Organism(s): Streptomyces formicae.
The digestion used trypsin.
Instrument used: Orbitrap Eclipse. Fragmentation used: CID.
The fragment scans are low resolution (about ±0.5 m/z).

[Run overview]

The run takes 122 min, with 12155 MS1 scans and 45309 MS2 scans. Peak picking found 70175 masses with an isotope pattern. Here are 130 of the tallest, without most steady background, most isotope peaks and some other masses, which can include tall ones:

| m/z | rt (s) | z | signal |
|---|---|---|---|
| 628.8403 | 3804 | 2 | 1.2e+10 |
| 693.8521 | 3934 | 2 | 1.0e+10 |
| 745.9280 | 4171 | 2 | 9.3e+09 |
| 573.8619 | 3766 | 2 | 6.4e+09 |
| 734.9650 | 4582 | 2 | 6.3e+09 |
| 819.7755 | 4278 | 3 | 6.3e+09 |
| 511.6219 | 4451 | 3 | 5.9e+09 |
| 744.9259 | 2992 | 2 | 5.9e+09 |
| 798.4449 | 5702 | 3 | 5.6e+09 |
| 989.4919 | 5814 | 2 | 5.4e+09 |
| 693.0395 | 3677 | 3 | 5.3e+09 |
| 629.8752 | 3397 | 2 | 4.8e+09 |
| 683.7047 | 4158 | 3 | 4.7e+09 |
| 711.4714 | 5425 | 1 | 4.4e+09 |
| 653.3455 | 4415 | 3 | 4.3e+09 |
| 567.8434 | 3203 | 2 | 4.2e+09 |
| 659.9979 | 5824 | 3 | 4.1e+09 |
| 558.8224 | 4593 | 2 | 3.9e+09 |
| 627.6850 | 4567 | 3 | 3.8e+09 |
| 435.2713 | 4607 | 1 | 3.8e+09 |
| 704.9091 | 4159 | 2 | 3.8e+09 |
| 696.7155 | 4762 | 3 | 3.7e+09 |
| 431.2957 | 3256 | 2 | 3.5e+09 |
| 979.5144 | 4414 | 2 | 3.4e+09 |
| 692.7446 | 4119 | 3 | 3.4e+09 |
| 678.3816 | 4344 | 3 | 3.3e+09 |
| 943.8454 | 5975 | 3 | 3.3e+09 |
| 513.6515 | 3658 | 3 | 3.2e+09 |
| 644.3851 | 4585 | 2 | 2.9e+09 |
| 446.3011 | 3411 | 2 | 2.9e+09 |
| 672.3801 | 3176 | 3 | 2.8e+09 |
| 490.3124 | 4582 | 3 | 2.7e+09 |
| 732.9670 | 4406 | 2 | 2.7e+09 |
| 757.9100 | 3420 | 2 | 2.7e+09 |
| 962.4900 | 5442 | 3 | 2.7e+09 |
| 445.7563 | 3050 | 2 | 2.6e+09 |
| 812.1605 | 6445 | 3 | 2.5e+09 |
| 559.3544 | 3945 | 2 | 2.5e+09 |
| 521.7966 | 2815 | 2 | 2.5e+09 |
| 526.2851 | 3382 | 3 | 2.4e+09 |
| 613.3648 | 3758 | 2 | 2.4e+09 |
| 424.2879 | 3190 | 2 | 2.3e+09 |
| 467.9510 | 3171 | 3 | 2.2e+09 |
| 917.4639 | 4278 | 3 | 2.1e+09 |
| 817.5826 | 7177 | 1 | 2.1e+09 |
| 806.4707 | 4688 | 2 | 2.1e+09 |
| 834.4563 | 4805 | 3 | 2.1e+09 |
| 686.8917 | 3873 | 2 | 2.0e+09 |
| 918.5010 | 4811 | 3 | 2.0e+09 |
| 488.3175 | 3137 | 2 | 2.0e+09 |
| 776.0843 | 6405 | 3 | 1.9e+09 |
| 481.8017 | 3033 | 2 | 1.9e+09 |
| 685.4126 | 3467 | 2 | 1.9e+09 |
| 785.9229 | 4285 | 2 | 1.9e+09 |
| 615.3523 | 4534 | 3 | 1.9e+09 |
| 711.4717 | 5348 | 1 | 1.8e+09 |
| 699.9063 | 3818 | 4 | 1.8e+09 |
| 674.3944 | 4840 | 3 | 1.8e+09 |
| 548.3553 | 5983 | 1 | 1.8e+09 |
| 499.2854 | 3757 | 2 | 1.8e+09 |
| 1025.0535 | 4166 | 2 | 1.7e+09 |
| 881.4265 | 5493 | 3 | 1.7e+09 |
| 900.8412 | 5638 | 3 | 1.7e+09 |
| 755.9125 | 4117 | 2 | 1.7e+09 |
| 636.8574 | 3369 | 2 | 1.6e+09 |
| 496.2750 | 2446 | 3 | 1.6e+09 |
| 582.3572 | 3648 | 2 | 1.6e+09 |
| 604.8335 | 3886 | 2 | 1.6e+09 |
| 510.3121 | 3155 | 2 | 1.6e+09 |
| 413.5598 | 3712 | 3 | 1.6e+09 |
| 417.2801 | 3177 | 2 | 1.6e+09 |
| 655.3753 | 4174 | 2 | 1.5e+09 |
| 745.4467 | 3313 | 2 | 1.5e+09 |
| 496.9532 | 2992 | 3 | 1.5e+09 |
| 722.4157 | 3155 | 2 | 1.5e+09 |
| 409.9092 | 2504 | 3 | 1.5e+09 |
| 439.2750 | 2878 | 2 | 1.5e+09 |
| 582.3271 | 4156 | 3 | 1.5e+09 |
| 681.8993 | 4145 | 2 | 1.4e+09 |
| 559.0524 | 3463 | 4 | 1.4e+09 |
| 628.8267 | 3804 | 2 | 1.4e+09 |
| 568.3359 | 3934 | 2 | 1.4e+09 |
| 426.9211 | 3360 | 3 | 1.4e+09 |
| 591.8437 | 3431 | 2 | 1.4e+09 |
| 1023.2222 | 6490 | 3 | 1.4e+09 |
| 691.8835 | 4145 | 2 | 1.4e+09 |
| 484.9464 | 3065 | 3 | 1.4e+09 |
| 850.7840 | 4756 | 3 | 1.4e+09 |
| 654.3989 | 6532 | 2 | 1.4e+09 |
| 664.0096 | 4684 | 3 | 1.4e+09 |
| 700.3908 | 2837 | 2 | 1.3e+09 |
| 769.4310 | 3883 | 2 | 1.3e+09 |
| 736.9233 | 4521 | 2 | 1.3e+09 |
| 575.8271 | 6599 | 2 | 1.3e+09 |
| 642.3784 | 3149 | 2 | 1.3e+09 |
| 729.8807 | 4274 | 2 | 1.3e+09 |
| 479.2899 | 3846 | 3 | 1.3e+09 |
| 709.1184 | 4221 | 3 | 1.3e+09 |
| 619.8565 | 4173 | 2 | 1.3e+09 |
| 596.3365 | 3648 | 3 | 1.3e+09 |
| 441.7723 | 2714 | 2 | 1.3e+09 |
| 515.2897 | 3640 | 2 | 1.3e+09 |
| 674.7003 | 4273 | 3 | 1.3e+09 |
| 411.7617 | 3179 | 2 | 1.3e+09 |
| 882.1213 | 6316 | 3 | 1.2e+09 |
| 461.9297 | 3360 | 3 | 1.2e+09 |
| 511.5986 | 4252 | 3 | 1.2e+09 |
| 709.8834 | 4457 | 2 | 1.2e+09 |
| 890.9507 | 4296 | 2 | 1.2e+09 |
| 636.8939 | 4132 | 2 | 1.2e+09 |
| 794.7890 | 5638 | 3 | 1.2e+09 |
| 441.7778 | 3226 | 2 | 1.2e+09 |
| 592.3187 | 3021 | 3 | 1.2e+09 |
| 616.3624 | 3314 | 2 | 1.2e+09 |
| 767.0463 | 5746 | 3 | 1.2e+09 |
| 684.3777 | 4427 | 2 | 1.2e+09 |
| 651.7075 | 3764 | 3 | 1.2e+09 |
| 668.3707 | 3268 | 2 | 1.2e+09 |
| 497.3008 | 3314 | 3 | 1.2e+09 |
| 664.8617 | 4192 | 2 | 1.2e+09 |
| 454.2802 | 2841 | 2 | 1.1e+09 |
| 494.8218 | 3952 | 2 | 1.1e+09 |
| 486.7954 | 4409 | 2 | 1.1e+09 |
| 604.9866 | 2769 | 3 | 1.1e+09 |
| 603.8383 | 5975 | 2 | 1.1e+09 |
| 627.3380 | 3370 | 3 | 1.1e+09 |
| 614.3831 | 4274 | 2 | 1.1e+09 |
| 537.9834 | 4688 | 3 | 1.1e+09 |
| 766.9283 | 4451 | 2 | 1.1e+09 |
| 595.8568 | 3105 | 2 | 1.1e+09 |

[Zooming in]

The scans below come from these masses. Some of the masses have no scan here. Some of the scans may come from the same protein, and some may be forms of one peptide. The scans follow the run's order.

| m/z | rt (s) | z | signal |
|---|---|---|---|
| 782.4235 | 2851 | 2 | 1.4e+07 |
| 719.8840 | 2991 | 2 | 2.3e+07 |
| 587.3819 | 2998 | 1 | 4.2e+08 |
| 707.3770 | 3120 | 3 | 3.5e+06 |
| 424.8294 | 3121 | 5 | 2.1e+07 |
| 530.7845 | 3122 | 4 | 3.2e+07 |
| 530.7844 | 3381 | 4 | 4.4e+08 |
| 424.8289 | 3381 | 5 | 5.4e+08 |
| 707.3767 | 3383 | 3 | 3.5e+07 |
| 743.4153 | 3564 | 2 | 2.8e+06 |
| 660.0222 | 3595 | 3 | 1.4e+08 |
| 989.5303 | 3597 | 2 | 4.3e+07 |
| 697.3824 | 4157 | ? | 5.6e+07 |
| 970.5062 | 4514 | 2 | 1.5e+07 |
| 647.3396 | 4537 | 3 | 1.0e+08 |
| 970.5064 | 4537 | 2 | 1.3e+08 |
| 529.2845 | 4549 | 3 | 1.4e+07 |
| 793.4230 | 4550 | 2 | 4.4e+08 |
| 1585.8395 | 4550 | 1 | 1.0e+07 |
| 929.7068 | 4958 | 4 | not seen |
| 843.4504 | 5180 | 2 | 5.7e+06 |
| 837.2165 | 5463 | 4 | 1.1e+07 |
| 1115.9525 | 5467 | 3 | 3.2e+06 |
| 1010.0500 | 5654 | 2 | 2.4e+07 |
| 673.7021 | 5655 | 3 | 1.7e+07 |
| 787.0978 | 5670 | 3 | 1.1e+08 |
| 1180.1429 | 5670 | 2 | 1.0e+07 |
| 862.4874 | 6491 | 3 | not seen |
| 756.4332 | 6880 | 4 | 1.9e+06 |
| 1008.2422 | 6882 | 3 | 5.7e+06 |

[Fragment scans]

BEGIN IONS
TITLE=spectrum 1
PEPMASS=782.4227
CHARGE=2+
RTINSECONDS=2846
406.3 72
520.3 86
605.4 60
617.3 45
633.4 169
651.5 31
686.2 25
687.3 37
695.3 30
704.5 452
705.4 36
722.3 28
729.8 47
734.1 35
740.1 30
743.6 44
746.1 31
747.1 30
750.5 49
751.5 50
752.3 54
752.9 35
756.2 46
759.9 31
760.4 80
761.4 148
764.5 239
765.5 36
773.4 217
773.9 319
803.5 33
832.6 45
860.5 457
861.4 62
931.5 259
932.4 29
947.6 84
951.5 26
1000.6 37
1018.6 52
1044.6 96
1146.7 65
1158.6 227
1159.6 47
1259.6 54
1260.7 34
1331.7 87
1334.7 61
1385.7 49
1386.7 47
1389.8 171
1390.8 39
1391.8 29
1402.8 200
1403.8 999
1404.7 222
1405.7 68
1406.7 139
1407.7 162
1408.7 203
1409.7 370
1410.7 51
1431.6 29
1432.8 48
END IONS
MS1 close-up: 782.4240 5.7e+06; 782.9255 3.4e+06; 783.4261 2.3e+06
Possible identities:
#1 [TMTpro]-TNLAGVSAQNER: almost certain
Peak annotations: 617.3 y5 | 803.5 y7 | 860.5 y8 | 931.5 y9 | 1044.6 y10 | 1158.6 y11 | 406.3 b1 | 520.3 b2 | 633.4 b3 | 761.4 b5 | 947.6 b7 | 1018.6 b8 | 1146.7 b9 | 1260.7 b10 | 1389.8 b11 | 743.6 b5-H2O | 1000.6 b8-H2O | 605.4 a3 | 832.6 a6 | 704.5 b4 or y6 | 773.4 precursor-H2O^2 | 861.4 y8 isotope | 932.4 y9 isotope | 1159.6 y11 isotope | 1390.8 b11 isotope

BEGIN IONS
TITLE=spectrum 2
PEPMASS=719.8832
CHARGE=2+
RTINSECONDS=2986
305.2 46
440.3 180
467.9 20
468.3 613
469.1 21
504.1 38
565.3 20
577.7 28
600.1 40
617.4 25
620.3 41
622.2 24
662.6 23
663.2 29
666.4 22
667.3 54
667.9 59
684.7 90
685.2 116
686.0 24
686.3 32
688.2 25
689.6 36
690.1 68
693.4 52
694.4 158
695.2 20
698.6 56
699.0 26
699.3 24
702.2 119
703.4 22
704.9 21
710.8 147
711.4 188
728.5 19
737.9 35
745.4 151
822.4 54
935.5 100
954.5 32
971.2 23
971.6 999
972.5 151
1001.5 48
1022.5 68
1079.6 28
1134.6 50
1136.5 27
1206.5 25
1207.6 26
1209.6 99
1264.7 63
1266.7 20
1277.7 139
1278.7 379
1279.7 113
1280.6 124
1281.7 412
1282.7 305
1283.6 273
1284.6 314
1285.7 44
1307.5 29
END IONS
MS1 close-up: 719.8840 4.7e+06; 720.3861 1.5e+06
Possible identities:
#1 [TMTpro]-YPEQLSGGQR: almost certain
Peak annotations: 617.4 y6 | 745.4 y7 | 971.6 y9 | 468.3 b1 | 565.3 b2 | 694.4 b3 | 822.4 b4 | 935.5 b5 | 1022.5 b6 | 1079.6 b7 | 1136.5 b8 | 1264.7 b9 | 954.5 y9-NH3 | 440.3 a1 | 666.4 a3 | 710.8 precursor-H2O^2 | 469.1 b1 isotope | 972.5 y9 isotope

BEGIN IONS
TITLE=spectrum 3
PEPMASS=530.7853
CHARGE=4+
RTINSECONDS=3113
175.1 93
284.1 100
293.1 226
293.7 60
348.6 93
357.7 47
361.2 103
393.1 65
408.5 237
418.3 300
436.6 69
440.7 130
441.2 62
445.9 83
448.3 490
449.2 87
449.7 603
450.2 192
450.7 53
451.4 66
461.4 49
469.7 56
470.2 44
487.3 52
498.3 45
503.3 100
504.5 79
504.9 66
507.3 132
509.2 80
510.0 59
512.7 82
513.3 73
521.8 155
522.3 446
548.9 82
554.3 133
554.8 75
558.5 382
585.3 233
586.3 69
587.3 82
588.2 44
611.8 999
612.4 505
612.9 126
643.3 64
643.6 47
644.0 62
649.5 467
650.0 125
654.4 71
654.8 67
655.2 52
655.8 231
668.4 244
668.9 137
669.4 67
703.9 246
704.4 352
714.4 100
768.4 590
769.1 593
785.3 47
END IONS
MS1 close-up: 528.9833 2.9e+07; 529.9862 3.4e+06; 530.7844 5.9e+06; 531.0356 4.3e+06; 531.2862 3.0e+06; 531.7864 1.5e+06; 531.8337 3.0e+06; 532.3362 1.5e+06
Possible identities:
#1 [TMTpro]-RLPLHADDLAEHSADR: almost certain
Peak annotations: 175.1 y1 | 361.2 y3 | 448.3 y4 | 585.3 y5 | 293.1 y5^2 | 714.4 y6 | 785.3 y7 | 449.7 y8^2 | 507.3 y9^2 | 611.8 b8^2 | 408.5 b8^3 | 668.4 b9^2 | 703.9 b10^2 | 768.4 b11^2 | 558.5 b12^3 | 649.5 b15^3 | 654.4 b3-NH3 | 554.3 y15^3 or b7^2 | 449.2 y4 isotope | 586.3 y5 isotope

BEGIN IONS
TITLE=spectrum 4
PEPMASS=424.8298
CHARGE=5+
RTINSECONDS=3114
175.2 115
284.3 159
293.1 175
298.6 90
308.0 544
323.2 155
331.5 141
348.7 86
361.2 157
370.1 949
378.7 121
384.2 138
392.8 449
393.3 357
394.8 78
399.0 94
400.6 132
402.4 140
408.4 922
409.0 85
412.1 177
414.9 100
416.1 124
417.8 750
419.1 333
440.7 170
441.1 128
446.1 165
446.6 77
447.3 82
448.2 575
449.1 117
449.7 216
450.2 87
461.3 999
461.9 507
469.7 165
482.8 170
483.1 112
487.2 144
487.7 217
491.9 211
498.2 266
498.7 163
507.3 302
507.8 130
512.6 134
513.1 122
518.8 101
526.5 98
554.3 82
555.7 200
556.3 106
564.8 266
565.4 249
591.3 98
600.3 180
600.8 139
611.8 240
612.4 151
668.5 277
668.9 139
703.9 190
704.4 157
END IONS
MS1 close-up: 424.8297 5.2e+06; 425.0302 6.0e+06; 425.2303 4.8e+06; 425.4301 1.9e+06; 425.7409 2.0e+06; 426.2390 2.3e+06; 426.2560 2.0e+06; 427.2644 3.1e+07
The same neutral mass as scan 3, in a different charge state and at about the same time. The peaks in common include scan 3's b8^3, b9^2, b10^2, y1, y3, y4, y8^2 and y9^2.
Possible identities:
#1 [TMTpro]-RLPLHADDLAEHSADR: almost certain
Peak annotations: 175.2 y1 | 361.2 y3 | 448.2 y4 | 449.7 y8^2 | 507.3 y9^2 | 564.8 y10^2 | 600.3 y11^2 | 461.3 b1 | 392.8 b4^2 | 611.8 b8^2 | 408.4 b8^3 | 668.5 b9^2 | 703.9 b10^2 | 449.1 y4 isotope

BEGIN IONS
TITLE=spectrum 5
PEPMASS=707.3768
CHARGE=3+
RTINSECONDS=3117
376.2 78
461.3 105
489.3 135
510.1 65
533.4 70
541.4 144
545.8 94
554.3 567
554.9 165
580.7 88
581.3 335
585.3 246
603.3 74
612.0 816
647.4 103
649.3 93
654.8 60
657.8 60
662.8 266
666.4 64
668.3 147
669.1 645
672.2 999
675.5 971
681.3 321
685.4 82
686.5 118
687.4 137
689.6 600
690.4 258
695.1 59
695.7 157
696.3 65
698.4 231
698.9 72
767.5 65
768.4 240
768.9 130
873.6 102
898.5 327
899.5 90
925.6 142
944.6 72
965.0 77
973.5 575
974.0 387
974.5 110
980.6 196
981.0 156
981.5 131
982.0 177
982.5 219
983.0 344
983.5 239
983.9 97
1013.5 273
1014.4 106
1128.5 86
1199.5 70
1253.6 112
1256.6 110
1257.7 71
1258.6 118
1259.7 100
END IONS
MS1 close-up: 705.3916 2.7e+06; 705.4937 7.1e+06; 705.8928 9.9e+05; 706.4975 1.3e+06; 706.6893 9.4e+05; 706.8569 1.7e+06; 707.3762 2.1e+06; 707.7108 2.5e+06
The same neutral mass as scan 3, in a different charge state and at about the same time. The peaks in common include scan 3's b8^2, b9^2, b11^2 and y5.
Possible identities:
#1 [TMTpro]-RLPLHADDLAEHSADR: almost certain
Peak annotations: 585.3 y5 | 898.5 y8 | 1013.5 y9 | 1128.5 y10 | 1199.5 y11 | 669.1 y12^2 | 461.3 b1 | 612.0 b8^2 | 668.3 b9^2 | 768.9 b11^2 | 973.5 b15^2 | 696.3 y6-H2O | 695.1 b10-H2O^2 | 554.3 b7^2 or y15^3 | 899.5 y8 isotope | 1014.4 y9 isotope

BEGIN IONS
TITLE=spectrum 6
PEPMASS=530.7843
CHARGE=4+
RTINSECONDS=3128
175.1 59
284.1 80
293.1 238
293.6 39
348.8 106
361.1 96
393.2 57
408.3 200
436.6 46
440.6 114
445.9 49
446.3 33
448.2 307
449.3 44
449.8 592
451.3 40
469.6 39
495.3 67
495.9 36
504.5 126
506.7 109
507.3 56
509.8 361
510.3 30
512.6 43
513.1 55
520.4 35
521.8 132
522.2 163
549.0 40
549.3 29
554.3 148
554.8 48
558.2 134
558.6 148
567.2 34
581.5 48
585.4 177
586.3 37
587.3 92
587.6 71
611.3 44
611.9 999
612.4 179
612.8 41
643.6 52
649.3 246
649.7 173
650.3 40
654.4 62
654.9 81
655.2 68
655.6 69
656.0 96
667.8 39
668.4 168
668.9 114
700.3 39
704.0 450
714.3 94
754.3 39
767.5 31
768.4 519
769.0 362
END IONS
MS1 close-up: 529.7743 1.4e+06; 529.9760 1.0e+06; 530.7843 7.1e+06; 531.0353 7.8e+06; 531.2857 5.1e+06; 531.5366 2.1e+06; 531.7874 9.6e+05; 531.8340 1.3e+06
Same neutral mass as scan 5, in a different charge state and at about the same time. The peaks in common include that scan's b8^2, b9^2 and y5.
Possible identities:
#1 [TMTpro]-RLPLHADDLAEHSADR: almost certain
Peak annotations: 175.1 y1 | 361.1 y3 | 448.2 y4 | 585.4 y5 | 293.1 y5^2 | 714.3 y6 | 449.8 y8^2 | 507.3 y9^2 | 611.9 b8^2 | 408.3 b8^3 | 668.4 b9^2 | 704.0 b10^2 | 768.4 b11^2 | 654.4 b3-NH3 | 554.3 b7^2 or y15^3 | 449.3 y4 isotope | 586.3 y5 isotope

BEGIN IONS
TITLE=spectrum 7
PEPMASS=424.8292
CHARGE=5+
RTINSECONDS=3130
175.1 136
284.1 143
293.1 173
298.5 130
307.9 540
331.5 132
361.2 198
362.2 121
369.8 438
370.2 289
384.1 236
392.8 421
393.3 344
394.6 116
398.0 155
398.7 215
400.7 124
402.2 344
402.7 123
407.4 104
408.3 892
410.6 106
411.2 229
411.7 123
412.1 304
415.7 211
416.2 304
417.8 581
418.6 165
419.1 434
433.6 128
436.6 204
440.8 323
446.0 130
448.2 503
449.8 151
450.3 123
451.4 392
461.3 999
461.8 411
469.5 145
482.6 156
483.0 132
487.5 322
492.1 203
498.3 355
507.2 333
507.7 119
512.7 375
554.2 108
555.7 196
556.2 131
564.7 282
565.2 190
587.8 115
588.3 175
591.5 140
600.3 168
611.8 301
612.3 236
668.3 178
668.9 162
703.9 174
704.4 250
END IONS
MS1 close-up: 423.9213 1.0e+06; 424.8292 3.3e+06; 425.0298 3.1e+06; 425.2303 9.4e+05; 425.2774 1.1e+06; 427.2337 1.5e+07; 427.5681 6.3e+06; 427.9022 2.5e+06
Same neutral mass as scan 6, in a different charge state and at about the same time. Shared peaks include that scan's b8^2, b8^3, b10^2, y1, y3, y4, y8^2 and y9^2.
Possible identities:
#1 [TMTpro]-RLPLHADDLAEHSADR: almost certain
Peak annotations: 175.1 y1 | 361.2 y3 | 448.2 y4 | 449.8 y8^2 | 507.2 y9^2 | 564.7 y10^2 | 600.3 y11^2 | 461.3 b1 | 392.8 b4^2 | 611.8 b8^2 | 408.3 b8^3 | 703.9 b10^2

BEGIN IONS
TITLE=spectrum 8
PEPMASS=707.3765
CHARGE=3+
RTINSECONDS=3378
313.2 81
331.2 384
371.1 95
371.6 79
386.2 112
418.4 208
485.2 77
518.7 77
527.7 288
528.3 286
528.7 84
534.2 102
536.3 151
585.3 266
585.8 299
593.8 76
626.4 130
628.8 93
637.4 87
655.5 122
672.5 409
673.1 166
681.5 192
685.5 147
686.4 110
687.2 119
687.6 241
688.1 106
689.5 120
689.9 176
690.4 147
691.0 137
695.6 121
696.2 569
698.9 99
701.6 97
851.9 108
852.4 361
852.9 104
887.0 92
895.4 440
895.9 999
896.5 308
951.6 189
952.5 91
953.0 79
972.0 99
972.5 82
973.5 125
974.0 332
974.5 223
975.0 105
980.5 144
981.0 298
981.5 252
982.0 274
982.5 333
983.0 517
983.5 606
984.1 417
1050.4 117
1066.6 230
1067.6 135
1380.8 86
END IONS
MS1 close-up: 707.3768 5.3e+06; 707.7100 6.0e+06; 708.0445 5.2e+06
Possible identities:
#1 [TMTpro]-LPLHADDLAEHSADRR: almost certain
Peak annotations: 331.2 y2 | 371.6 y6^2 | 527.7 y9^2 | 585.3 y10^2 | 536.3 y14^3 | 851.9 y15^2 | 418.4 b1 | 951.6 b6 | 1066.6 b7 | 626.4 b9^2 | 690.4 b10^2 | 895.9 b14^2 | 973.5 b15^2 | 313.2 y2-H2O | 518.7 y9-H2O^2 | 681.5 b10-H2O^2 | 701.6 precursor-H2O^3 | 952.5 b6 isotope | 1067.6 b7 isotope

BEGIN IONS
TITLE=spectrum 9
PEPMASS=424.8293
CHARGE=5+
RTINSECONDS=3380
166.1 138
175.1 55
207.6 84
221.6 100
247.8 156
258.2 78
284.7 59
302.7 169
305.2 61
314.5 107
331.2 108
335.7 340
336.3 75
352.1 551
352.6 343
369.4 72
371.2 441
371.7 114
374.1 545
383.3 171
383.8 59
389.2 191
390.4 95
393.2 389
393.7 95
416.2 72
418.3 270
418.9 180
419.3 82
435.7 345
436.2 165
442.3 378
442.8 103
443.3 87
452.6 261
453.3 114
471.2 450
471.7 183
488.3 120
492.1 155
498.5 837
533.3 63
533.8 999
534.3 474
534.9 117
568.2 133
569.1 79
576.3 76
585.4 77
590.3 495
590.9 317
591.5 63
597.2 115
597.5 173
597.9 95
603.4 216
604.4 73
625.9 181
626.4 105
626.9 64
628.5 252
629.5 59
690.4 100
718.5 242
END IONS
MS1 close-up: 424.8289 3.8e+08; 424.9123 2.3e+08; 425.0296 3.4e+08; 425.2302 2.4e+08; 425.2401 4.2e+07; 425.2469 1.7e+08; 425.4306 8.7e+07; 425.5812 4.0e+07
Same neutral mass as scan 8, in a different charge state and at about the same time. Shared peaks include scan 8's b1, b9^2, b10^2, y2, y6^2 and y10^2.
Possible identities:
#1 [TMTpro]-LPLHADDLAEHSADRR: almost certain
Peak annotations: 175.1 y1 | 331.2 y2 | 302.7 y5^2 | 371.2 y6^2 | 471.2 y8^2 | 352.6 y9^3 | 585.4 y10^2 | 498.5 y13^3 | 418.3 b1 | 628.5 b3 | 383.3 b4^2 | 418.9 b5^2 | 533.8 b7^2 | 590.3 b8^2 | 625.9 b9^2 | 690.4 b10^2 | 576.3 y10-H2O^2 | 629.5 b3 isotope

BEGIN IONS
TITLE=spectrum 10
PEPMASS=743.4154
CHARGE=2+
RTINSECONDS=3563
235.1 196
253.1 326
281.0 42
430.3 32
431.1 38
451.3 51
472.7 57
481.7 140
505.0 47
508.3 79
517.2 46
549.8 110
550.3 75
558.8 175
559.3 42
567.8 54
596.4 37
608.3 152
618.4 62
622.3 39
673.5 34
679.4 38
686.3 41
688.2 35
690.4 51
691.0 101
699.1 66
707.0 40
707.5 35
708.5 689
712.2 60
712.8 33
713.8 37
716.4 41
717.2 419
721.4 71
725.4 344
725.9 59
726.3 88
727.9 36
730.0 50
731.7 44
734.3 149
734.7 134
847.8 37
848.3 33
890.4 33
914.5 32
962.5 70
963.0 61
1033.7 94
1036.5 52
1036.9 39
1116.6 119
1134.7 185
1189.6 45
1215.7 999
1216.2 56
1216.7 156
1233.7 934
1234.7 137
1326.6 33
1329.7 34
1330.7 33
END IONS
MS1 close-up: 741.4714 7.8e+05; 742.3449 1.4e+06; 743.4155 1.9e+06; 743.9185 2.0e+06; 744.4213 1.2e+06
Possible identities:
#1 [TMTpro]-TVLENTATVPH: almost certain
Peak annotations: 253.1 y2 | 618.4 b3 | 962.5 b6 | 1033.7 b7 | 1134.7 b8 | 1233.7 b9 | 235.1 y2-H2O | 721.4 y7-H2O | 1116.6 b8-H2O | 1215.7 b9-H2O | 734.3 precursor-H2O^2 | 1234.7 b9 isotope

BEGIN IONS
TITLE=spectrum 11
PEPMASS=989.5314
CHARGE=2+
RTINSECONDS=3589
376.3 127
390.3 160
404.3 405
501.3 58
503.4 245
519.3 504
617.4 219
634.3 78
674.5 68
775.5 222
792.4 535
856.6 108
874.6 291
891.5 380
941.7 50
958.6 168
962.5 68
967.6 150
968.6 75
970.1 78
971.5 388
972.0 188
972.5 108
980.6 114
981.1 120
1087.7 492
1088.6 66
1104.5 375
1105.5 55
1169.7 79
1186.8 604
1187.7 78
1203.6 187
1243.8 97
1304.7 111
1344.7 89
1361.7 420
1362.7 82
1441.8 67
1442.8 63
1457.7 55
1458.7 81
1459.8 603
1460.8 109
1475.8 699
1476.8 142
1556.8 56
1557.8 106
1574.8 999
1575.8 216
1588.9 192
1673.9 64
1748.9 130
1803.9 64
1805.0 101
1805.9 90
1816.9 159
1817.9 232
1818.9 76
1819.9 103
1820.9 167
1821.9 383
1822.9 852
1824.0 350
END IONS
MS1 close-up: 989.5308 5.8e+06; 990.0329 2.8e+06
Possible identities:
#1 [TMTpro]-VVNGTVNVVGTDEGSAR: almost certain
Peak annotations: 390.3 y4 | 519.3 y5 | 634.3 y6 | 792.4 y8 | 891.5 y9 | 1104.5 y11 | 1203.6 y12 | 1304.7 y13 | 1361.7 y14 | 1475.8 y15 | 1574.8 y16 | 404.3 b1 | 503.4 b2 | 617.4 b3 | 674.5 b4 | 775.5 b5 | 874.6 b6 | 1087.7 b8 | 1186.8 b9 | 1243.8 b10 | 1344.7 b11 | 1459.8 b12 | 1588.9 b13 | 1803.9 b16 | 501.3 y5-H2O | 1457.7 y15-H2O | 1458.7 y15-NH3 | 1556.8 y16-H2O | 1557.8 y16-NH3 | 856.6 b6-H2O | 971.5 b7-NH3 | 1169.7 b9-NH3 | 1441.8 b12-H2O | 376.3 a1 | 980.6 precursor-H2O^2 | 1088.6 b8 isotope | 1105.5 y11 isotope | 1187.7 b9 isotope | 1362.7 y14 isotope | 1460.8 b12 isotope | 1476.8 y15 isotope | 1575.8 y16 isotope

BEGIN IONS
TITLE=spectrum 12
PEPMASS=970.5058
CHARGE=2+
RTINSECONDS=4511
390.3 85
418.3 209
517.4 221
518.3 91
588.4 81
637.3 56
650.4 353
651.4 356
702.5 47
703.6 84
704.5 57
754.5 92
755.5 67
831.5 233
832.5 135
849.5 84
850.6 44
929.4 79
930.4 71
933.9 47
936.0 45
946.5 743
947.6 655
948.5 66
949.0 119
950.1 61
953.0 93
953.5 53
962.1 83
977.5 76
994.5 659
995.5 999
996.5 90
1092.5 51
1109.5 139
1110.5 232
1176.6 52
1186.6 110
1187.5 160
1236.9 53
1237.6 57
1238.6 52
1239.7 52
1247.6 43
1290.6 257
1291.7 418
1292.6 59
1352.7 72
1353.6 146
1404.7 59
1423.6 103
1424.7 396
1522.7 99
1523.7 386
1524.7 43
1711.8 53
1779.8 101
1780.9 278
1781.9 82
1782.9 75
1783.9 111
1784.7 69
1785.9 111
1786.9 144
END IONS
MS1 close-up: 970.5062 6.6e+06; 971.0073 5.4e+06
Possible identities:
#1 [TMTpro]-LVANEDGTADIFTGGR: almost certain
Peak annotations: 650.4 y6 | 994.5 y10 | 1109.5 y11 | 1352.7 y13 | 1423.6 y14 | 1522.7 y15 | 418.3 b1 | 517.4 b2 | 588.4 b3 | 702.5 b4 | 831.5 b5 | 946.5 b6 | 1290.6 b10 | 977.5 y10-NH3 | 1092.5 y11-NH3 | 703.6 y14-H2O^2 | 929.4 b6-NH3 | 390.3 y4 or a1 | 518.3 b2 isotope | 832.5 b5 isotope

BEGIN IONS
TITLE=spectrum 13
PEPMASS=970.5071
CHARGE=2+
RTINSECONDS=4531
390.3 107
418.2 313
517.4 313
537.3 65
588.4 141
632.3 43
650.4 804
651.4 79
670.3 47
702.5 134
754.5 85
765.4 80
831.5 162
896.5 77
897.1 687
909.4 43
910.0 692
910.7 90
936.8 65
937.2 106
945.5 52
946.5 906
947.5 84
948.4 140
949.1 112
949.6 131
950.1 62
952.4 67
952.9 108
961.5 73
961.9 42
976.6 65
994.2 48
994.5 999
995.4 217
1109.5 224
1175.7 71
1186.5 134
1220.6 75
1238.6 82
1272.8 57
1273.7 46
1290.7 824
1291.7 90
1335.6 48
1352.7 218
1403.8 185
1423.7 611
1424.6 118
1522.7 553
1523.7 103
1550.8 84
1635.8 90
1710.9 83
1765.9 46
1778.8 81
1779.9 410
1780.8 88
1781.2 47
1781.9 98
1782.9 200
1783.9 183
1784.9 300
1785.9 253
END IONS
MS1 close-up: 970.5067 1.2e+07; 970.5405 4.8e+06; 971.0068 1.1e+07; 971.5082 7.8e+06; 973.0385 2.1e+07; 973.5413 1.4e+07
The same precursor as scan 12 and at about the same time. The peaks in common include scan 12's b6, b10, y6, y10, y11, y13, y14 and y15.
Possible identities:
#1 [TMTpro]-LVANEDGTADIFTGGR: almost certain
Peak annotations: 537.3 y5 | 650.4 y6 | 765.4 y7 | 994.5 y10 | 1109.5 y11 | 1238.6 y12 | 1352.7 y13 | 1423.7 y14 | 1522.7 y15 | 418.2 b1 | 517.4 b2 | 588.4 b3 | 702.5 b4 | 831.5 b5 | 946.5 b6 | 1175.7 b9 | 1290.7 b10 | 1403.8 b11 | 1550.8 b12 | 1765.9 b15 | 632.3 y6-H2O | 976.6 y10-H2O | 1220.6 y12-H2O | 1335.6 y13-NH3 | 1272.8 b10-H2O | 390.3 a1 or y4 | 961.5 precursor-H2O^2 | 651.4 y6 isotope | 947.5 b6 isotope | 995.4 y10 isotope | 1291.7 b10 isotope | 1424.6 y14 isotope | 1523.7 y15 isotope

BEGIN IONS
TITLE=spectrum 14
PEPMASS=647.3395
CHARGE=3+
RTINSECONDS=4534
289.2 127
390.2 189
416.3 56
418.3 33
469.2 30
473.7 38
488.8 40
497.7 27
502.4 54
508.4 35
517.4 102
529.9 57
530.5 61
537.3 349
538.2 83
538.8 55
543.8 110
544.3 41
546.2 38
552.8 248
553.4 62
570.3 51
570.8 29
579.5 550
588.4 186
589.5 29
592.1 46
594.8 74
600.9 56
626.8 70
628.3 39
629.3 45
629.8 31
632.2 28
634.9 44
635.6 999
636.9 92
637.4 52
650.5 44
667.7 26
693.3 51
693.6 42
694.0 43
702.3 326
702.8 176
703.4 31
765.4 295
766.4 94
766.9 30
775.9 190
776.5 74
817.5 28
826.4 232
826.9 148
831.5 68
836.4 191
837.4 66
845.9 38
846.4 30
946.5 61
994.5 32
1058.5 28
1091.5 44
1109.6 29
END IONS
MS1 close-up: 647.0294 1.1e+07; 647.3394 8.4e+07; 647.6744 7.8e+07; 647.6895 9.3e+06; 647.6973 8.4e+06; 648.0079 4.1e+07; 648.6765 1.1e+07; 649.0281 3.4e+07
The same neutral mass as scan 12, at another charge and at about the same time. The peaks in common include that scan's b1, b2, b3, b5, b6, y6, y10 and y11.
Possible identities:
#1 [TMTpro]-LVANEDGTADIFTGGR: almost certain
Peak annotations: 289.2 y3 | 390.2 y4 | 537.3 y5 | 650.5 y6 | 765.4 y7 | 836.4 y8 | 469.2 y9^2 | 994.5 y10 | 497.7 y10^2 | 1109.6 y11 | 418.3 b1 | 517.4 b2 | 588.4 b3 | 831.5 b5 | 946.5 b6 | 552.8 b8^2 | 702.3 b11^2 | 775.9 b12^2 | 826.4 b13^2 | 1091.5 y11-H2O | 543.8 b8-H2O^2 | 579.5 b9-H2O^2 | 636.9 b10-H2O^2 | 538.2 y5 isotope | 589.5 b3 isotope | 766.4 y7 isotope | 837.4 y8 isotope

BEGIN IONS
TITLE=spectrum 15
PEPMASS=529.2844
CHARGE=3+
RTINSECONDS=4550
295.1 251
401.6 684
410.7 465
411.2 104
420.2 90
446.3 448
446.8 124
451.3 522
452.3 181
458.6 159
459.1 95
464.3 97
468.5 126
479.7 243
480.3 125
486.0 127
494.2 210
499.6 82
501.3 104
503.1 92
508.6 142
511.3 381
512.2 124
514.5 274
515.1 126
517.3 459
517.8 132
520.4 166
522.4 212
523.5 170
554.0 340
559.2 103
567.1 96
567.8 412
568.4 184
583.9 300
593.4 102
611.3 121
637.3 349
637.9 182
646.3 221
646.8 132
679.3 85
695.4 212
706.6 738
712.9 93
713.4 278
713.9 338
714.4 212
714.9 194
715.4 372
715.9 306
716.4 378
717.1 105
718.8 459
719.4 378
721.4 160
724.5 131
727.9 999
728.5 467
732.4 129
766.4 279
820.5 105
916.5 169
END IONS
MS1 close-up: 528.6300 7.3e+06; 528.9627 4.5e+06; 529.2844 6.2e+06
Possible identities:
#1 [TMTpro]-SIDTVANTGQYL: highly likely
Peak annotations: 295.1 y2 | 480.3 y4 | 695.4 y6 | 766.4 y7 | 721.4 b4 | 820.5 b5 | 446.3 b6^2 | 554.0 b8^2 | 646.3 b10^2 | 727.9 b11^2 | 637.3 b10-H2O^2 | 718.8 b11-H2O^2

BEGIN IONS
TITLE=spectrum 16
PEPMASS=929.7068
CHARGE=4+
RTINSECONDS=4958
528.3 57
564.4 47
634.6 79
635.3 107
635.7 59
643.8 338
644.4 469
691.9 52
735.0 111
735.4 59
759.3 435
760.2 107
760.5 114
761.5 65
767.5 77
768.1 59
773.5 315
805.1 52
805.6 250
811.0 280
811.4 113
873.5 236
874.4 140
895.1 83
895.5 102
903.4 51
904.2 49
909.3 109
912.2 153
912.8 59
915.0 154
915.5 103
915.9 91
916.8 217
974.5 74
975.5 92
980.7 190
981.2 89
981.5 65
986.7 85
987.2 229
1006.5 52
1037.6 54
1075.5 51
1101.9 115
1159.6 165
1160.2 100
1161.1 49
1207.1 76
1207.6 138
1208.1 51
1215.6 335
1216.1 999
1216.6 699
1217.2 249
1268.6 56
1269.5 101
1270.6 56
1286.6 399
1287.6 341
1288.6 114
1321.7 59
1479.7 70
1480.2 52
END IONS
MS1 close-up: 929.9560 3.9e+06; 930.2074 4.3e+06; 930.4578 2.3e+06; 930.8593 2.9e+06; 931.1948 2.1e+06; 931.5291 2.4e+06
Possible identities:
#1 VAHLLQAC[Carbamidomethyl]IDEFK[TMTpro]ENEDLPNTTNPDDWAR: highly likely
Peak annotations: 759.3 y6 | 873.5 y7 | 974.5 y8 | 1075.5 y9 | 1286.6 y11 | 643.8 y11^2 | 1160.2 y17^2 | 1006.5 b9 | 915.5 b13^2 | 1101.9 b16^2 | 735.0 b16^3 | 1159.6 b17^2 | 1215.6 b18^2 | 811.0 b18^3 | 915.0 b21^3 | 986.7 b23^3 | 1268.6 y11-H2O | 1269.5 y11-NH3 | 760.2 y6 isotope | 874.4 y7 isotope | 1270.6 y11-NH3 isotope | 1287.6 y11 isotope

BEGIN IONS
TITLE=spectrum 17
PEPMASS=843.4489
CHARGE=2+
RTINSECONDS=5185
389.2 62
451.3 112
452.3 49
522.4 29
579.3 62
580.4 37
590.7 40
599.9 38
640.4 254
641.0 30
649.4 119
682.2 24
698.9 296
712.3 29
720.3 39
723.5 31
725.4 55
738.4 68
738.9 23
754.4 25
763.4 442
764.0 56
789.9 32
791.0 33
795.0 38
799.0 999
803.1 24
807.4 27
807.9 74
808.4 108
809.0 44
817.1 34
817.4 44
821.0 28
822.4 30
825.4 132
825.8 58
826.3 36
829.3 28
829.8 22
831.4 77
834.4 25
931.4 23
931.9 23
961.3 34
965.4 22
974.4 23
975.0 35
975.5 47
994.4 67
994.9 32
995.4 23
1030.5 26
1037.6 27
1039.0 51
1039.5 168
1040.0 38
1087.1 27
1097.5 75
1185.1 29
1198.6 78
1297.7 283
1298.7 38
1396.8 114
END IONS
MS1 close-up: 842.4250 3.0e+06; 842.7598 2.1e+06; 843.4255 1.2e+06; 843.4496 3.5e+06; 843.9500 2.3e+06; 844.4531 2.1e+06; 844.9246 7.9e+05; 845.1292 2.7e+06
Possible identities:
#1 [TMTpro]-FSSVSGDLTVVEAA: almost certain
Peak annotations: 389.2 y4 | 817.4 y8 | 452.3 b1 | 725.4 b4 | 1097.5 b8 | 1198.6 b9 | 1297.7 b10 | 1396.8 b11 | 1298.7 b10 isotope

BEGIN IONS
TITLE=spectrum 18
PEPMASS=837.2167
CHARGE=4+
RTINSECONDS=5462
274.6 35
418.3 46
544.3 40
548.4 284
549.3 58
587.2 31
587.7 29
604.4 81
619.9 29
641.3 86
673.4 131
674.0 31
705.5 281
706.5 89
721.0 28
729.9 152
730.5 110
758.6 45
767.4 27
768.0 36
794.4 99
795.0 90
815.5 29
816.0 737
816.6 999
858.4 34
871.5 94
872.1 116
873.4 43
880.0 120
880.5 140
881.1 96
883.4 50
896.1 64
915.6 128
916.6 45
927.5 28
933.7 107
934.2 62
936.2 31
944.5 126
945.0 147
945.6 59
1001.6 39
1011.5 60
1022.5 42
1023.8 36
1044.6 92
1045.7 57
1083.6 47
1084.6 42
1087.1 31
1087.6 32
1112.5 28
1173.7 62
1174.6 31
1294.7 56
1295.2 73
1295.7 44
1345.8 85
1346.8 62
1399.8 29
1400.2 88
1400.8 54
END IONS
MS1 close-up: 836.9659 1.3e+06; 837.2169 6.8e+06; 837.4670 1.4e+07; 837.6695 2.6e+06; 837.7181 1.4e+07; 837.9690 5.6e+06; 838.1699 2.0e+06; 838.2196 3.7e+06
Possible identities:
#1 [TMTpro]-LSVTPIEEGDLEQPPVVHLDDPLPK[TMTpro]: almost certain
Peak annotations: 548.4 y2 | 758.6 y4 | 873.4 y5 | 619.9 y8^2 | 816.0 y12^2 | 880.5 y13^2 | 944.5 y14^2 | 1087.1 y17^2 | 418.3 b1 | 604.4 b3 | 705.5 b4 | 915.6 b6 | 1044.6 b7 | 1173.7 b8 | 1345.8 b10 | 673.4 b10^2 | 729.9 b11^2 | 794.4 b12^2 | 858.4 b13^2 | 1294.7 b21^2 | 1400.2 b23^2 | 1083.6 y7-H2O | 871.5 y13-NH3^2 or y13-H2O^2 | 549.3 y2 isotope | 706.5 b4 isotope | 916.6 b6 isotope | 1174.6 b8 isotope | 1346.8 b10 isotope

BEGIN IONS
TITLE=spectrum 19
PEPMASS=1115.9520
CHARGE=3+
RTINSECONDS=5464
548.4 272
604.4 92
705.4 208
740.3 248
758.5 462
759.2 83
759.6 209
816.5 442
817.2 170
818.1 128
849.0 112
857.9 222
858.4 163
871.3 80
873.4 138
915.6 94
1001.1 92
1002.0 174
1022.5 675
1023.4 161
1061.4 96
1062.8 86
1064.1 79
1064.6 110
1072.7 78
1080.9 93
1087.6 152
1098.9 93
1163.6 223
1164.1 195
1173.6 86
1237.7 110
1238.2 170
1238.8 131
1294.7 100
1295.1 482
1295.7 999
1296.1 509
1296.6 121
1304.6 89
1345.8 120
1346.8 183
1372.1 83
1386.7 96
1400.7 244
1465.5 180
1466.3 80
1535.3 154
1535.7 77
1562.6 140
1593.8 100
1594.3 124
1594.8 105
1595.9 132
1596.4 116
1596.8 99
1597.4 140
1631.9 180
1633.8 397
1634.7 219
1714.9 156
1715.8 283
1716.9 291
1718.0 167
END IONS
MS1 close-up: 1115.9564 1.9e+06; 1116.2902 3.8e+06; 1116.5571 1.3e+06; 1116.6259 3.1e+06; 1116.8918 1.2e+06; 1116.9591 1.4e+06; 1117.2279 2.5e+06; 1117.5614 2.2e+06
Same neutral mass as scan 18, at another charge and at about the same time. Recurring here: scan 18's b8, b10, b13^2, b21^2, y2, y4, y5 and y17^2.
Possible identities:
#1 [TMTpro]-LSVTPIEEGDLEQPPVVHLDDPLPK[TMTpro]: highly likely
Peak annotations: 548.4 y2 | 758.5 y4 | 873.4 y5 | 1238.8 y8 | 1001.1 y15^2 | 1087.6 y17^2 | 849.0 y20^3 | 1372.1 y22^2 | 604.4 b3 | 705.4 b4 | 915.6 b6 | 1173.6 b8 | 1345.8 b10 | 1715.8 b13 | 858.4 b13^2 | 1295.1 b21^2 | 1716.9 b13 isotope

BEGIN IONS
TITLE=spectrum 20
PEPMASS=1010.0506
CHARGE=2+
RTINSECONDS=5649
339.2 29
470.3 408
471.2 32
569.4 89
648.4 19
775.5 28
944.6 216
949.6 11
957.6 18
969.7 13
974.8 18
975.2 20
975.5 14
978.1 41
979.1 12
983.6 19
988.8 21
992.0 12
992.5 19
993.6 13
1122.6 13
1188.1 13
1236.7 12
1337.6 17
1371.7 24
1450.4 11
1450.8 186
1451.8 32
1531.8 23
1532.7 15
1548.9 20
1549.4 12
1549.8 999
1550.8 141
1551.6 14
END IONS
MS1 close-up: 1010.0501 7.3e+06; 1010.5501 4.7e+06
Possible identities:
#1 [TMTpro]-GSGVSSDVENTIVPQLL: highly likely
Peak annotations: 470.3 y4 | 569.4 y5 | 1122.6 b9 | 1236.7 b10 | 1337.6 b11 | 1450.8 b12 | 1549.8 b13 | 975.5 b8-H2O | 1531.8 b13-H2O | 471.2 y4 isotope | 1451.8 b12 isotope | 1550.8 b13 isotope

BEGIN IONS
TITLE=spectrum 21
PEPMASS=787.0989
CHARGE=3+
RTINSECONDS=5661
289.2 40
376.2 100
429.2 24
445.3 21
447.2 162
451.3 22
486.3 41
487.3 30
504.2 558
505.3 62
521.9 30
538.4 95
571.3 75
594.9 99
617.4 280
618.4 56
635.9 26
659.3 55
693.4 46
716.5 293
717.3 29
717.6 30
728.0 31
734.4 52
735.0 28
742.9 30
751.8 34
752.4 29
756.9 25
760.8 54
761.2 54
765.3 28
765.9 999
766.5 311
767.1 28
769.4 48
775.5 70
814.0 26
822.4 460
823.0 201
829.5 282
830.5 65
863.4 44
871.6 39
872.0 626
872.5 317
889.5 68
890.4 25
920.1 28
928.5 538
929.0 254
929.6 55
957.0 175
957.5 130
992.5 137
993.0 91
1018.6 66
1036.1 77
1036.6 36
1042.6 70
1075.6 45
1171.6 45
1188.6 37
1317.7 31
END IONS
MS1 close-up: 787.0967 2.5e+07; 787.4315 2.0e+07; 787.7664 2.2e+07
Possible identities:
#1 [TMTpro]-AEIDGVEGLENVIVIGASNR: almost certain
Peak annotations: 289.2 y2 | 376.2 y3 | 447.2 y4 | 504.2 y5 | 617.4 y6 | 716.5 y7 | 829.5 y8 | 1042.6 y10 | 521.9 y10^2 | 1171.6 y11 | 889.5 b6 | 1018.6 b7 | 1075.6 b8 | 538.4 b8^2 | 1188.6 b9 | 594.9 b9^2 | 1317.7 b10 | 765.9 b12^2 | 822.4 b13^2 | 929.0 b15^2 | 957.0 b16^2 | 1036.1 b18^2 | 486.3 y5-H2O | 756.9 b12-H2O^2 | 992.5 y19^2 or b17^2 | 717.3 y7 isotope | 830.5 y8 isotope | 890.4 b6 isotope

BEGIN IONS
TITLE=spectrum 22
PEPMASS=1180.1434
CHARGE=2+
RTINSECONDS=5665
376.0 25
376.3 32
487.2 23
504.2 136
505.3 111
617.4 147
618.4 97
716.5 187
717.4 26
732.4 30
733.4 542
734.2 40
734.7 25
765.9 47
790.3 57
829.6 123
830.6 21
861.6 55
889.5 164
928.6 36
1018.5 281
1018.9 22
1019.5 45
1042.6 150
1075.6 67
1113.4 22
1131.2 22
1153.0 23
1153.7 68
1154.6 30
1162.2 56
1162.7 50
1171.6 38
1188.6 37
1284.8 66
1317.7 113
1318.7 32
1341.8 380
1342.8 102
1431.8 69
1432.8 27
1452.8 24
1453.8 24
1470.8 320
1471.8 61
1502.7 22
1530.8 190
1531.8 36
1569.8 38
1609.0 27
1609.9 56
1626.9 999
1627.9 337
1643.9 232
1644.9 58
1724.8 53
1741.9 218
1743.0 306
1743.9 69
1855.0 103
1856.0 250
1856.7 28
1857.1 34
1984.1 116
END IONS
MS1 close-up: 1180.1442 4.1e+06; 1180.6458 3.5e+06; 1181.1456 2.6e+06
The same neutral mass as scan 21, in a different charge state and at about the same time. The peaks in common include that scan's b8, b9, b10, y5, y6, y7, y8 and y10.
Possible identities:
#1 [TMTpro]-AEIDGVEGLENVIVIGASNR: almost certain
Peak annotations: 504.2 y5 | 617.4 y6 | 716.5 y7 | 829.6 y8 | 928.6 y9 | 1042.6 y10 | 1284.8 y12 | 1341.8 y13 | 1470.8 y14 | 1569.8 y15 | 1626.9 y16 | 1741.9 y17 | 1855.0 y18 | 505.3 b2 | 618.4 b3 | 733.4 b4 | 790.3 b5 | 889.5 b6 | 1018.5 b7 | 1075.6 b8 | 1188.6 b9 | 1317.7 b10 | 1431.8 b11 | 1530.8 b12 | 1643.9 b13 | 1743.0 b14 | 1856.0 b15 | 1153.7 y11-H2O | 1452.8 y14-H2O | 1609.0 y16-H2O | 1609.9 y16-NH3 | 861.6 a6 | 1984.1 y19 or b17 | 717.4 y7 isotope | 734.2 b4 isotope | 830.6 y8 isotope | 1318.7 b10 isotope | 1342.8 y13 isotope | 1432.8 b11 isotope | 1471.8 y14 isotope | 1531.8 b12 isotope | 1627.9 y16 isotope | 1644.9 b13 isotope | 1743.9 b14 isotope

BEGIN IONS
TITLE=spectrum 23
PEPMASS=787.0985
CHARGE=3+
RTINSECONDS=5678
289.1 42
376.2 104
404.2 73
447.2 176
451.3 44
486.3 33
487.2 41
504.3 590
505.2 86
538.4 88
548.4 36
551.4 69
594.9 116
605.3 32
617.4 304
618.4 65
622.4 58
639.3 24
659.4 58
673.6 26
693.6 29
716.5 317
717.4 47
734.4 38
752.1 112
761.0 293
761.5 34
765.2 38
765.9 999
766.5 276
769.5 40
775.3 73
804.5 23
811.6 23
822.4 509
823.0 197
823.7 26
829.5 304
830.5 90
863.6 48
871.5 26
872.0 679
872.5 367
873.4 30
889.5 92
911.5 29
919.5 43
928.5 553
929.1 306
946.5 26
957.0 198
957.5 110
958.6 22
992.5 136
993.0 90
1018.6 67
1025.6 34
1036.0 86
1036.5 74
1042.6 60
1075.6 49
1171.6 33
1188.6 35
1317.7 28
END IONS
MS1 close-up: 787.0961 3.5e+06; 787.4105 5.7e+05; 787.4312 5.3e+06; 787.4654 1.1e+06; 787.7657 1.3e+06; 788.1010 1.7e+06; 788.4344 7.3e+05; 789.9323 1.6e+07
Same precursor as scan 21 and at about the same time. The peaks in common include scan 21's y3, y4, y5, y6, y7, y8, y10 and y11.
Possible identities:
#1 [TMTpro]-AEIDGVEGLENVIVIGASNR: almost certain
Peak annotations: 289.1 y2 | 376.2 y3 | 447.2 y4 | 504.3 y5 | 617.4 y6 | 716.5 y7 | 829.5 y8 | 1042.6 y10 | 1171.6 y11 | 889.5 b6 | 1018.6 b7 | 1075.6 b8 | 538.4 b8^2 | 1188.6 b9 | 594.9 b9^2 | 1317.7 b10 | 659.4 b10^2 | 765.9 b12^2 | 822.4 b13^2 | 957.0 b16^2 | 1036.0 b18^2 | 486.3 y5-H2O | 811.6 y8-H2O | 1025.6 y10-NH3 | 928.5 y9 or b15^2 | 992.5 y19^2 or b17^2 | 717.4 y7 isotope | 830.5 y8 isotope

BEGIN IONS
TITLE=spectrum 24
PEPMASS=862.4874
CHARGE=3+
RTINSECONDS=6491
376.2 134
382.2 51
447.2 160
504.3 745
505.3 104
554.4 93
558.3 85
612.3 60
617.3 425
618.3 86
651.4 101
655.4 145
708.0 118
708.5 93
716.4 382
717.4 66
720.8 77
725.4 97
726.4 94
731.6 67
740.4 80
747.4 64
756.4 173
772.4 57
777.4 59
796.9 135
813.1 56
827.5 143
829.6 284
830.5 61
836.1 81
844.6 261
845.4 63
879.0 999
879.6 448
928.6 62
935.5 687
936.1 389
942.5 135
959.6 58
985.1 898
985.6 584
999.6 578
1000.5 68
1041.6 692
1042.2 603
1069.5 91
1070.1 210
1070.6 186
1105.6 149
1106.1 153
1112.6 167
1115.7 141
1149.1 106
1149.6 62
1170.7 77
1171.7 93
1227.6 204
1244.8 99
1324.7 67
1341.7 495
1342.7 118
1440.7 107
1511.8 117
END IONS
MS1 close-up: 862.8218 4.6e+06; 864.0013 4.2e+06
Against scan 21, this peptide measures about 226.17 Da heavier. Recurring here: scan 21's y3, y4, y5, y6, y7 and y11. Moved by the same mass, divided by the ion's charge: scan 21's b6 to 1115.7 (b8 here), b7 to 1244.8 (b9 here), b8^2 to 651.4 (b10^2 here), b9^2 to 708.0 (b11^2 here), b12^2 to 879.0 (b14^2 here).
Possible identities:
#1 [TMTpro]-LLAEIDGVEGLENVIVIGASNR: almost certain
Peak annotations: 376.2 y3 | 447.2 y4 | 504.3 y5 | 617.3 y6 | 716.4 y7 | 928.6 y9 | 1171.7 y11 | 1341.7 y13 | 731.6 b4 | 844.6 b5 | 959.6 b6 | 1115.7 b8 | 558.3 b8^2 | 1244.8 b9 | 651.4 b10^2 | 708.0 b11^2 | 772.4 b12^2 | 879.0 b14^2 | 935.5 b15^2 | 985.1 b16^2 | 1041.6 b17^2 | 1070.1 b18^2 | 1106.1 b19^2 | 1149.1 b20^2 | 1324.7 y13-NH3 | 829.6 y8 or b13^2 | 505.3 y5 isotope | 618.3 y6 isotope | 717.4 y7 isotope | 845.4 b5 isotope | 1342.7 y13 isotope

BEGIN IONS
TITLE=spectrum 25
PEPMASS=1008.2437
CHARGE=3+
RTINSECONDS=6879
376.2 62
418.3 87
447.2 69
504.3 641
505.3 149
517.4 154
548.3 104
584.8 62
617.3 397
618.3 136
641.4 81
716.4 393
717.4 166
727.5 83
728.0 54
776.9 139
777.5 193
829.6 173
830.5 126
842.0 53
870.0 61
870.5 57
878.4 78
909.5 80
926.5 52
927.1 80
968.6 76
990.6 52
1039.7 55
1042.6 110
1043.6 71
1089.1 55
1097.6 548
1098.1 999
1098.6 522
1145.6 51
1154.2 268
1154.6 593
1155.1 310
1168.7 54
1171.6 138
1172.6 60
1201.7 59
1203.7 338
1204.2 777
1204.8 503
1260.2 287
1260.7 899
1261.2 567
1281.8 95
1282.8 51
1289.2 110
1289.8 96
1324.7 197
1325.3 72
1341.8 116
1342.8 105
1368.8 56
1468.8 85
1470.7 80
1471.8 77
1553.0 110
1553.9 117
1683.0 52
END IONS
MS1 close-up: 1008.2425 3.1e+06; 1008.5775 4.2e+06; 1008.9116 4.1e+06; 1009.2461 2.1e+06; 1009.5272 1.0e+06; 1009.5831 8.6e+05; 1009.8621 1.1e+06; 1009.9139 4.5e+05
Relative to scan 24, the neutral mass is about 437.27 Da heavier. The peaks in common include that scan's y3, y4, y5, y6, y7, y11 and y13. Shifted by that mass, divided by the ion's charge: that scan's b4 to 1168.7 (b8 here), b5 to 1281.8 (b9 here), b8 to 1553.0 (b12 here), b10^2 to 870.0 (b14^2 here), b11^2 to 926.5 (b15^2 here).
Possible identities:
#1 [TMTpro]-IVPQLLAEIDGVEGLENVIVIGASNR: almost certain
Peak annotations: 376.2 y3 | 447.2 y4 | 504.3 y5 | 617.3 y6 | 716.4 y7 | 829.6 y8 | 1042.6 y10 | 1171.6 y11 | 1341.8 y13 | 1470.7 y14 | 418.3 b1 | 517.4 b2 | 968.6 b6 | 1039.7 b7 | 1168.7 b8 | 1281.8 b9 | 1553.0 b12 | 870.0 b14^2 | 926.5 b15^2 | 1098.1 b18^2 | 1154.2 b19^2 | 1203.7 b20^2 | 1260.7 b21^2 | 1289.2 b22^2 | 1368.8 a10 | 1324.7 y13-NH3 or b23^2 | 505.3 y5 isotope | 618.3 y6 isotope | 717.4 y7 isotope | 1043.6 y10 isotope | 1172.6 y11 isotope | 1282.8 b9 isotope | 1342.8 y13 isotope | 1471.8 y14 isotope | 1553.9 b12 isotope

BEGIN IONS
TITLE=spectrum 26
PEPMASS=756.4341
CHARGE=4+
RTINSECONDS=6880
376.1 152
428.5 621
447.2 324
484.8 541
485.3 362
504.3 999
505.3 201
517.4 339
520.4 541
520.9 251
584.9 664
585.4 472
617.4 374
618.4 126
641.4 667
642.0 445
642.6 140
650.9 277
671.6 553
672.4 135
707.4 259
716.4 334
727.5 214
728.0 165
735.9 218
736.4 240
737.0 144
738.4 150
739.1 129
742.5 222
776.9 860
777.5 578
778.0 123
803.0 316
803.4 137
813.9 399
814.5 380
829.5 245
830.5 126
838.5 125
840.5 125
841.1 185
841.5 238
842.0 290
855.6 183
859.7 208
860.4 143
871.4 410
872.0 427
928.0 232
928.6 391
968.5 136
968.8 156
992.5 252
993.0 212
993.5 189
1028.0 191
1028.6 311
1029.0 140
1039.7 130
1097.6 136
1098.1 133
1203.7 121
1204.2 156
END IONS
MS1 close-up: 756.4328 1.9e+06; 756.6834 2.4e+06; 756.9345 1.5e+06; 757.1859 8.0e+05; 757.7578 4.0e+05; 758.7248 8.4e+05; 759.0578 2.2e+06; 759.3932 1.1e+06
The same neutral mass as scan 25, at another charge and at about the same time. Recurring here: scan 25's b18^2, b20^2, y3, y4, y5, y6, y7 and y8.
Possible identities:
#1 [TMTpro]-IVPQLLAEIDGVEGLENVIVIGASNR: almost certain
Peak annotations: 376.1 y3 | 447.2 y4 | 504.3 y5 | 617.4 y6 | 716.4 y7 | 829.5 y8 | 928.6 y9 | 671.6 y13^2 | 735.9 y14^2 | 813.9 y16^2 | 871.4 y17^2 | 928.0 y18^2 | 992.5 y19^2 | 1028.0 y20^2 | 517.4 b2 | 742.5 b4 | 855.6 b5 | 968.8 b6 | 1039.7 b7 | 842.0 b13^2 | 1097.6 b18^2 | 1203.7 b20^2 | 838.5 b5-NH3 | 505.3 y5 isotope | 618.4 y6 isotope | 830.5 y8 isotope

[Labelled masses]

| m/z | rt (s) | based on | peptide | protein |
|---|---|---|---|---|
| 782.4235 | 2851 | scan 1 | [TMTpro]-TNLAGVSAQNER | arc |
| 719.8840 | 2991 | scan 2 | [TMTpro]-YPEQLSGGQR | ABC-type quaternary amine transporter (A0A291QCP8) |
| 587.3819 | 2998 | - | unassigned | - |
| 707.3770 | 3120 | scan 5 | [TMTpro]-RLPLHADDLAEHSADR | arc |
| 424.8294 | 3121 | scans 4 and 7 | [TMTpro]-RLPLHADDLAEHSADR | arc |
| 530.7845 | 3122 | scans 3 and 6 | [TMTpro]-RLPLHADDLAEHSADR | arc |
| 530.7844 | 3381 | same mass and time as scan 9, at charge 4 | [TMTpro]-LPLHADDLAEHSADRR | arc |
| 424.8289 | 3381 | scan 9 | [TMTpro]-LPLHADDLAEHSADRR | arc |
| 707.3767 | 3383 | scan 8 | [TMTpro]-LPLHADDLAEHSADRR | arc |
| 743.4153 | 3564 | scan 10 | [TMTpro]-TVLENTATVPH | ABC-type quaternary amine transporter (A0A291QCP8) |
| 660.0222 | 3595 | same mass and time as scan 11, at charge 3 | [TMTpro]-VVNGTVNVVGTDEGSAR | DUF4097 domain-containing protein (A0A291QFY3) |
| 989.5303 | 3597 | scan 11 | [TMTpro]-VVNGTVNVVGTDEGSAR | DUF4097 domain-containing protein (A0A291QFY3) |
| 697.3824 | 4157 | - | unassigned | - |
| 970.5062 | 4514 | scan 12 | [TMTpro]-LVANEDGTADIFTGGR | arc |
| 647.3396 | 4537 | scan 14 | [TMTpro]-LVANEDGTADIFTGGR | arc |
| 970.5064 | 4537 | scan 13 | [TMTpro]-LVANEDGTADIFTGGR | arc |
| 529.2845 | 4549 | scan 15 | [TMTpro]-SIDTVANTGQYL | arc |
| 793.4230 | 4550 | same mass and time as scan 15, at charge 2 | [TMTpro]-SIDTVANTGQYL | arc |
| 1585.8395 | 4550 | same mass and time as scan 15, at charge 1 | [TMTpro]-SIDTVANTGQYL | arc |
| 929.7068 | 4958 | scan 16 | VAHLLQAC[Carbamidomethyl]IDEFK[TMTpro]ENEDLPNTTNPDDWAR | arc |
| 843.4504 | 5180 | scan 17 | [TMTpro]-FSSVSGDLTVVEAA | DUF4097 domain-containing protein (A0A291QFY3) |
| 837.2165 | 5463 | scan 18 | [TMTpro]-LSVTPIEEGDLEQPPVVHLDDPLPK[TMTpro] | ABC-type quaternary amine transporter (A0A291QCP8) |
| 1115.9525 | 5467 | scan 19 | [TMTpro]-LSVTPIEEGDLEQPPVVHLDDPLPK[TMTpro] | ABC-type quaternary amine transporter (A0A291QCP8) |
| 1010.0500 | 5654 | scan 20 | [TMTpro]-GSGVSSDVENTIVPQLL | arc |
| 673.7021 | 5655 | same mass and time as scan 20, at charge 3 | [TMTpro]-GSGVSSDVENTIVPQLL | arc |
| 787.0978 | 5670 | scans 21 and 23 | [TMTpro]-AEIDGVEGLENVIVIGASNR | arc |
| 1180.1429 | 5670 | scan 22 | [TMTpro]-AEIDGVEGLENVIVIGASNR | arc |
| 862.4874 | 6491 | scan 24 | [TMTpro]-LLAEIDGVEGLENVIVIGASNR | arc |
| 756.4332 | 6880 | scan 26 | [TMTpro]-IVPQLLAEIDGVEGLENVIVIGASNR | arc |
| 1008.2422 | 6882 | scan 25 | [TMTpro]-IVPQLLAEIDGVEGLENVIVIGASNR | arc |

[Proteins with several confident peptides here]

- Scans 1, 3, 4, 5, 6, 7, 8, 9, 12, 13, 14, 15, 16, 20, 21, 22, 23, 24, 25 and 26: 10 peptides of AAA ATPase forming ring-shaped complexes (arc, A0A291Q4L0). These scans cover residues 58-69, 102-117, 359-395, 434-450, 522-550 and 577-588 of its 588 residues.
- Scans 2, 10, 18 and 19: 3 peptides of ABC-type quaternary amine transporter (KY5_4461c, A0A291QCP8). These scans cover residues 92-102, 133-142 and 246-270 of its 382 residues.
- Scans 11 and 17: 2 peptides of DUF4097 domain-containing protein (KY5_5408c, A0A291QFY3). These scans cover residues 25-41 and 154-167 of its 313 residues.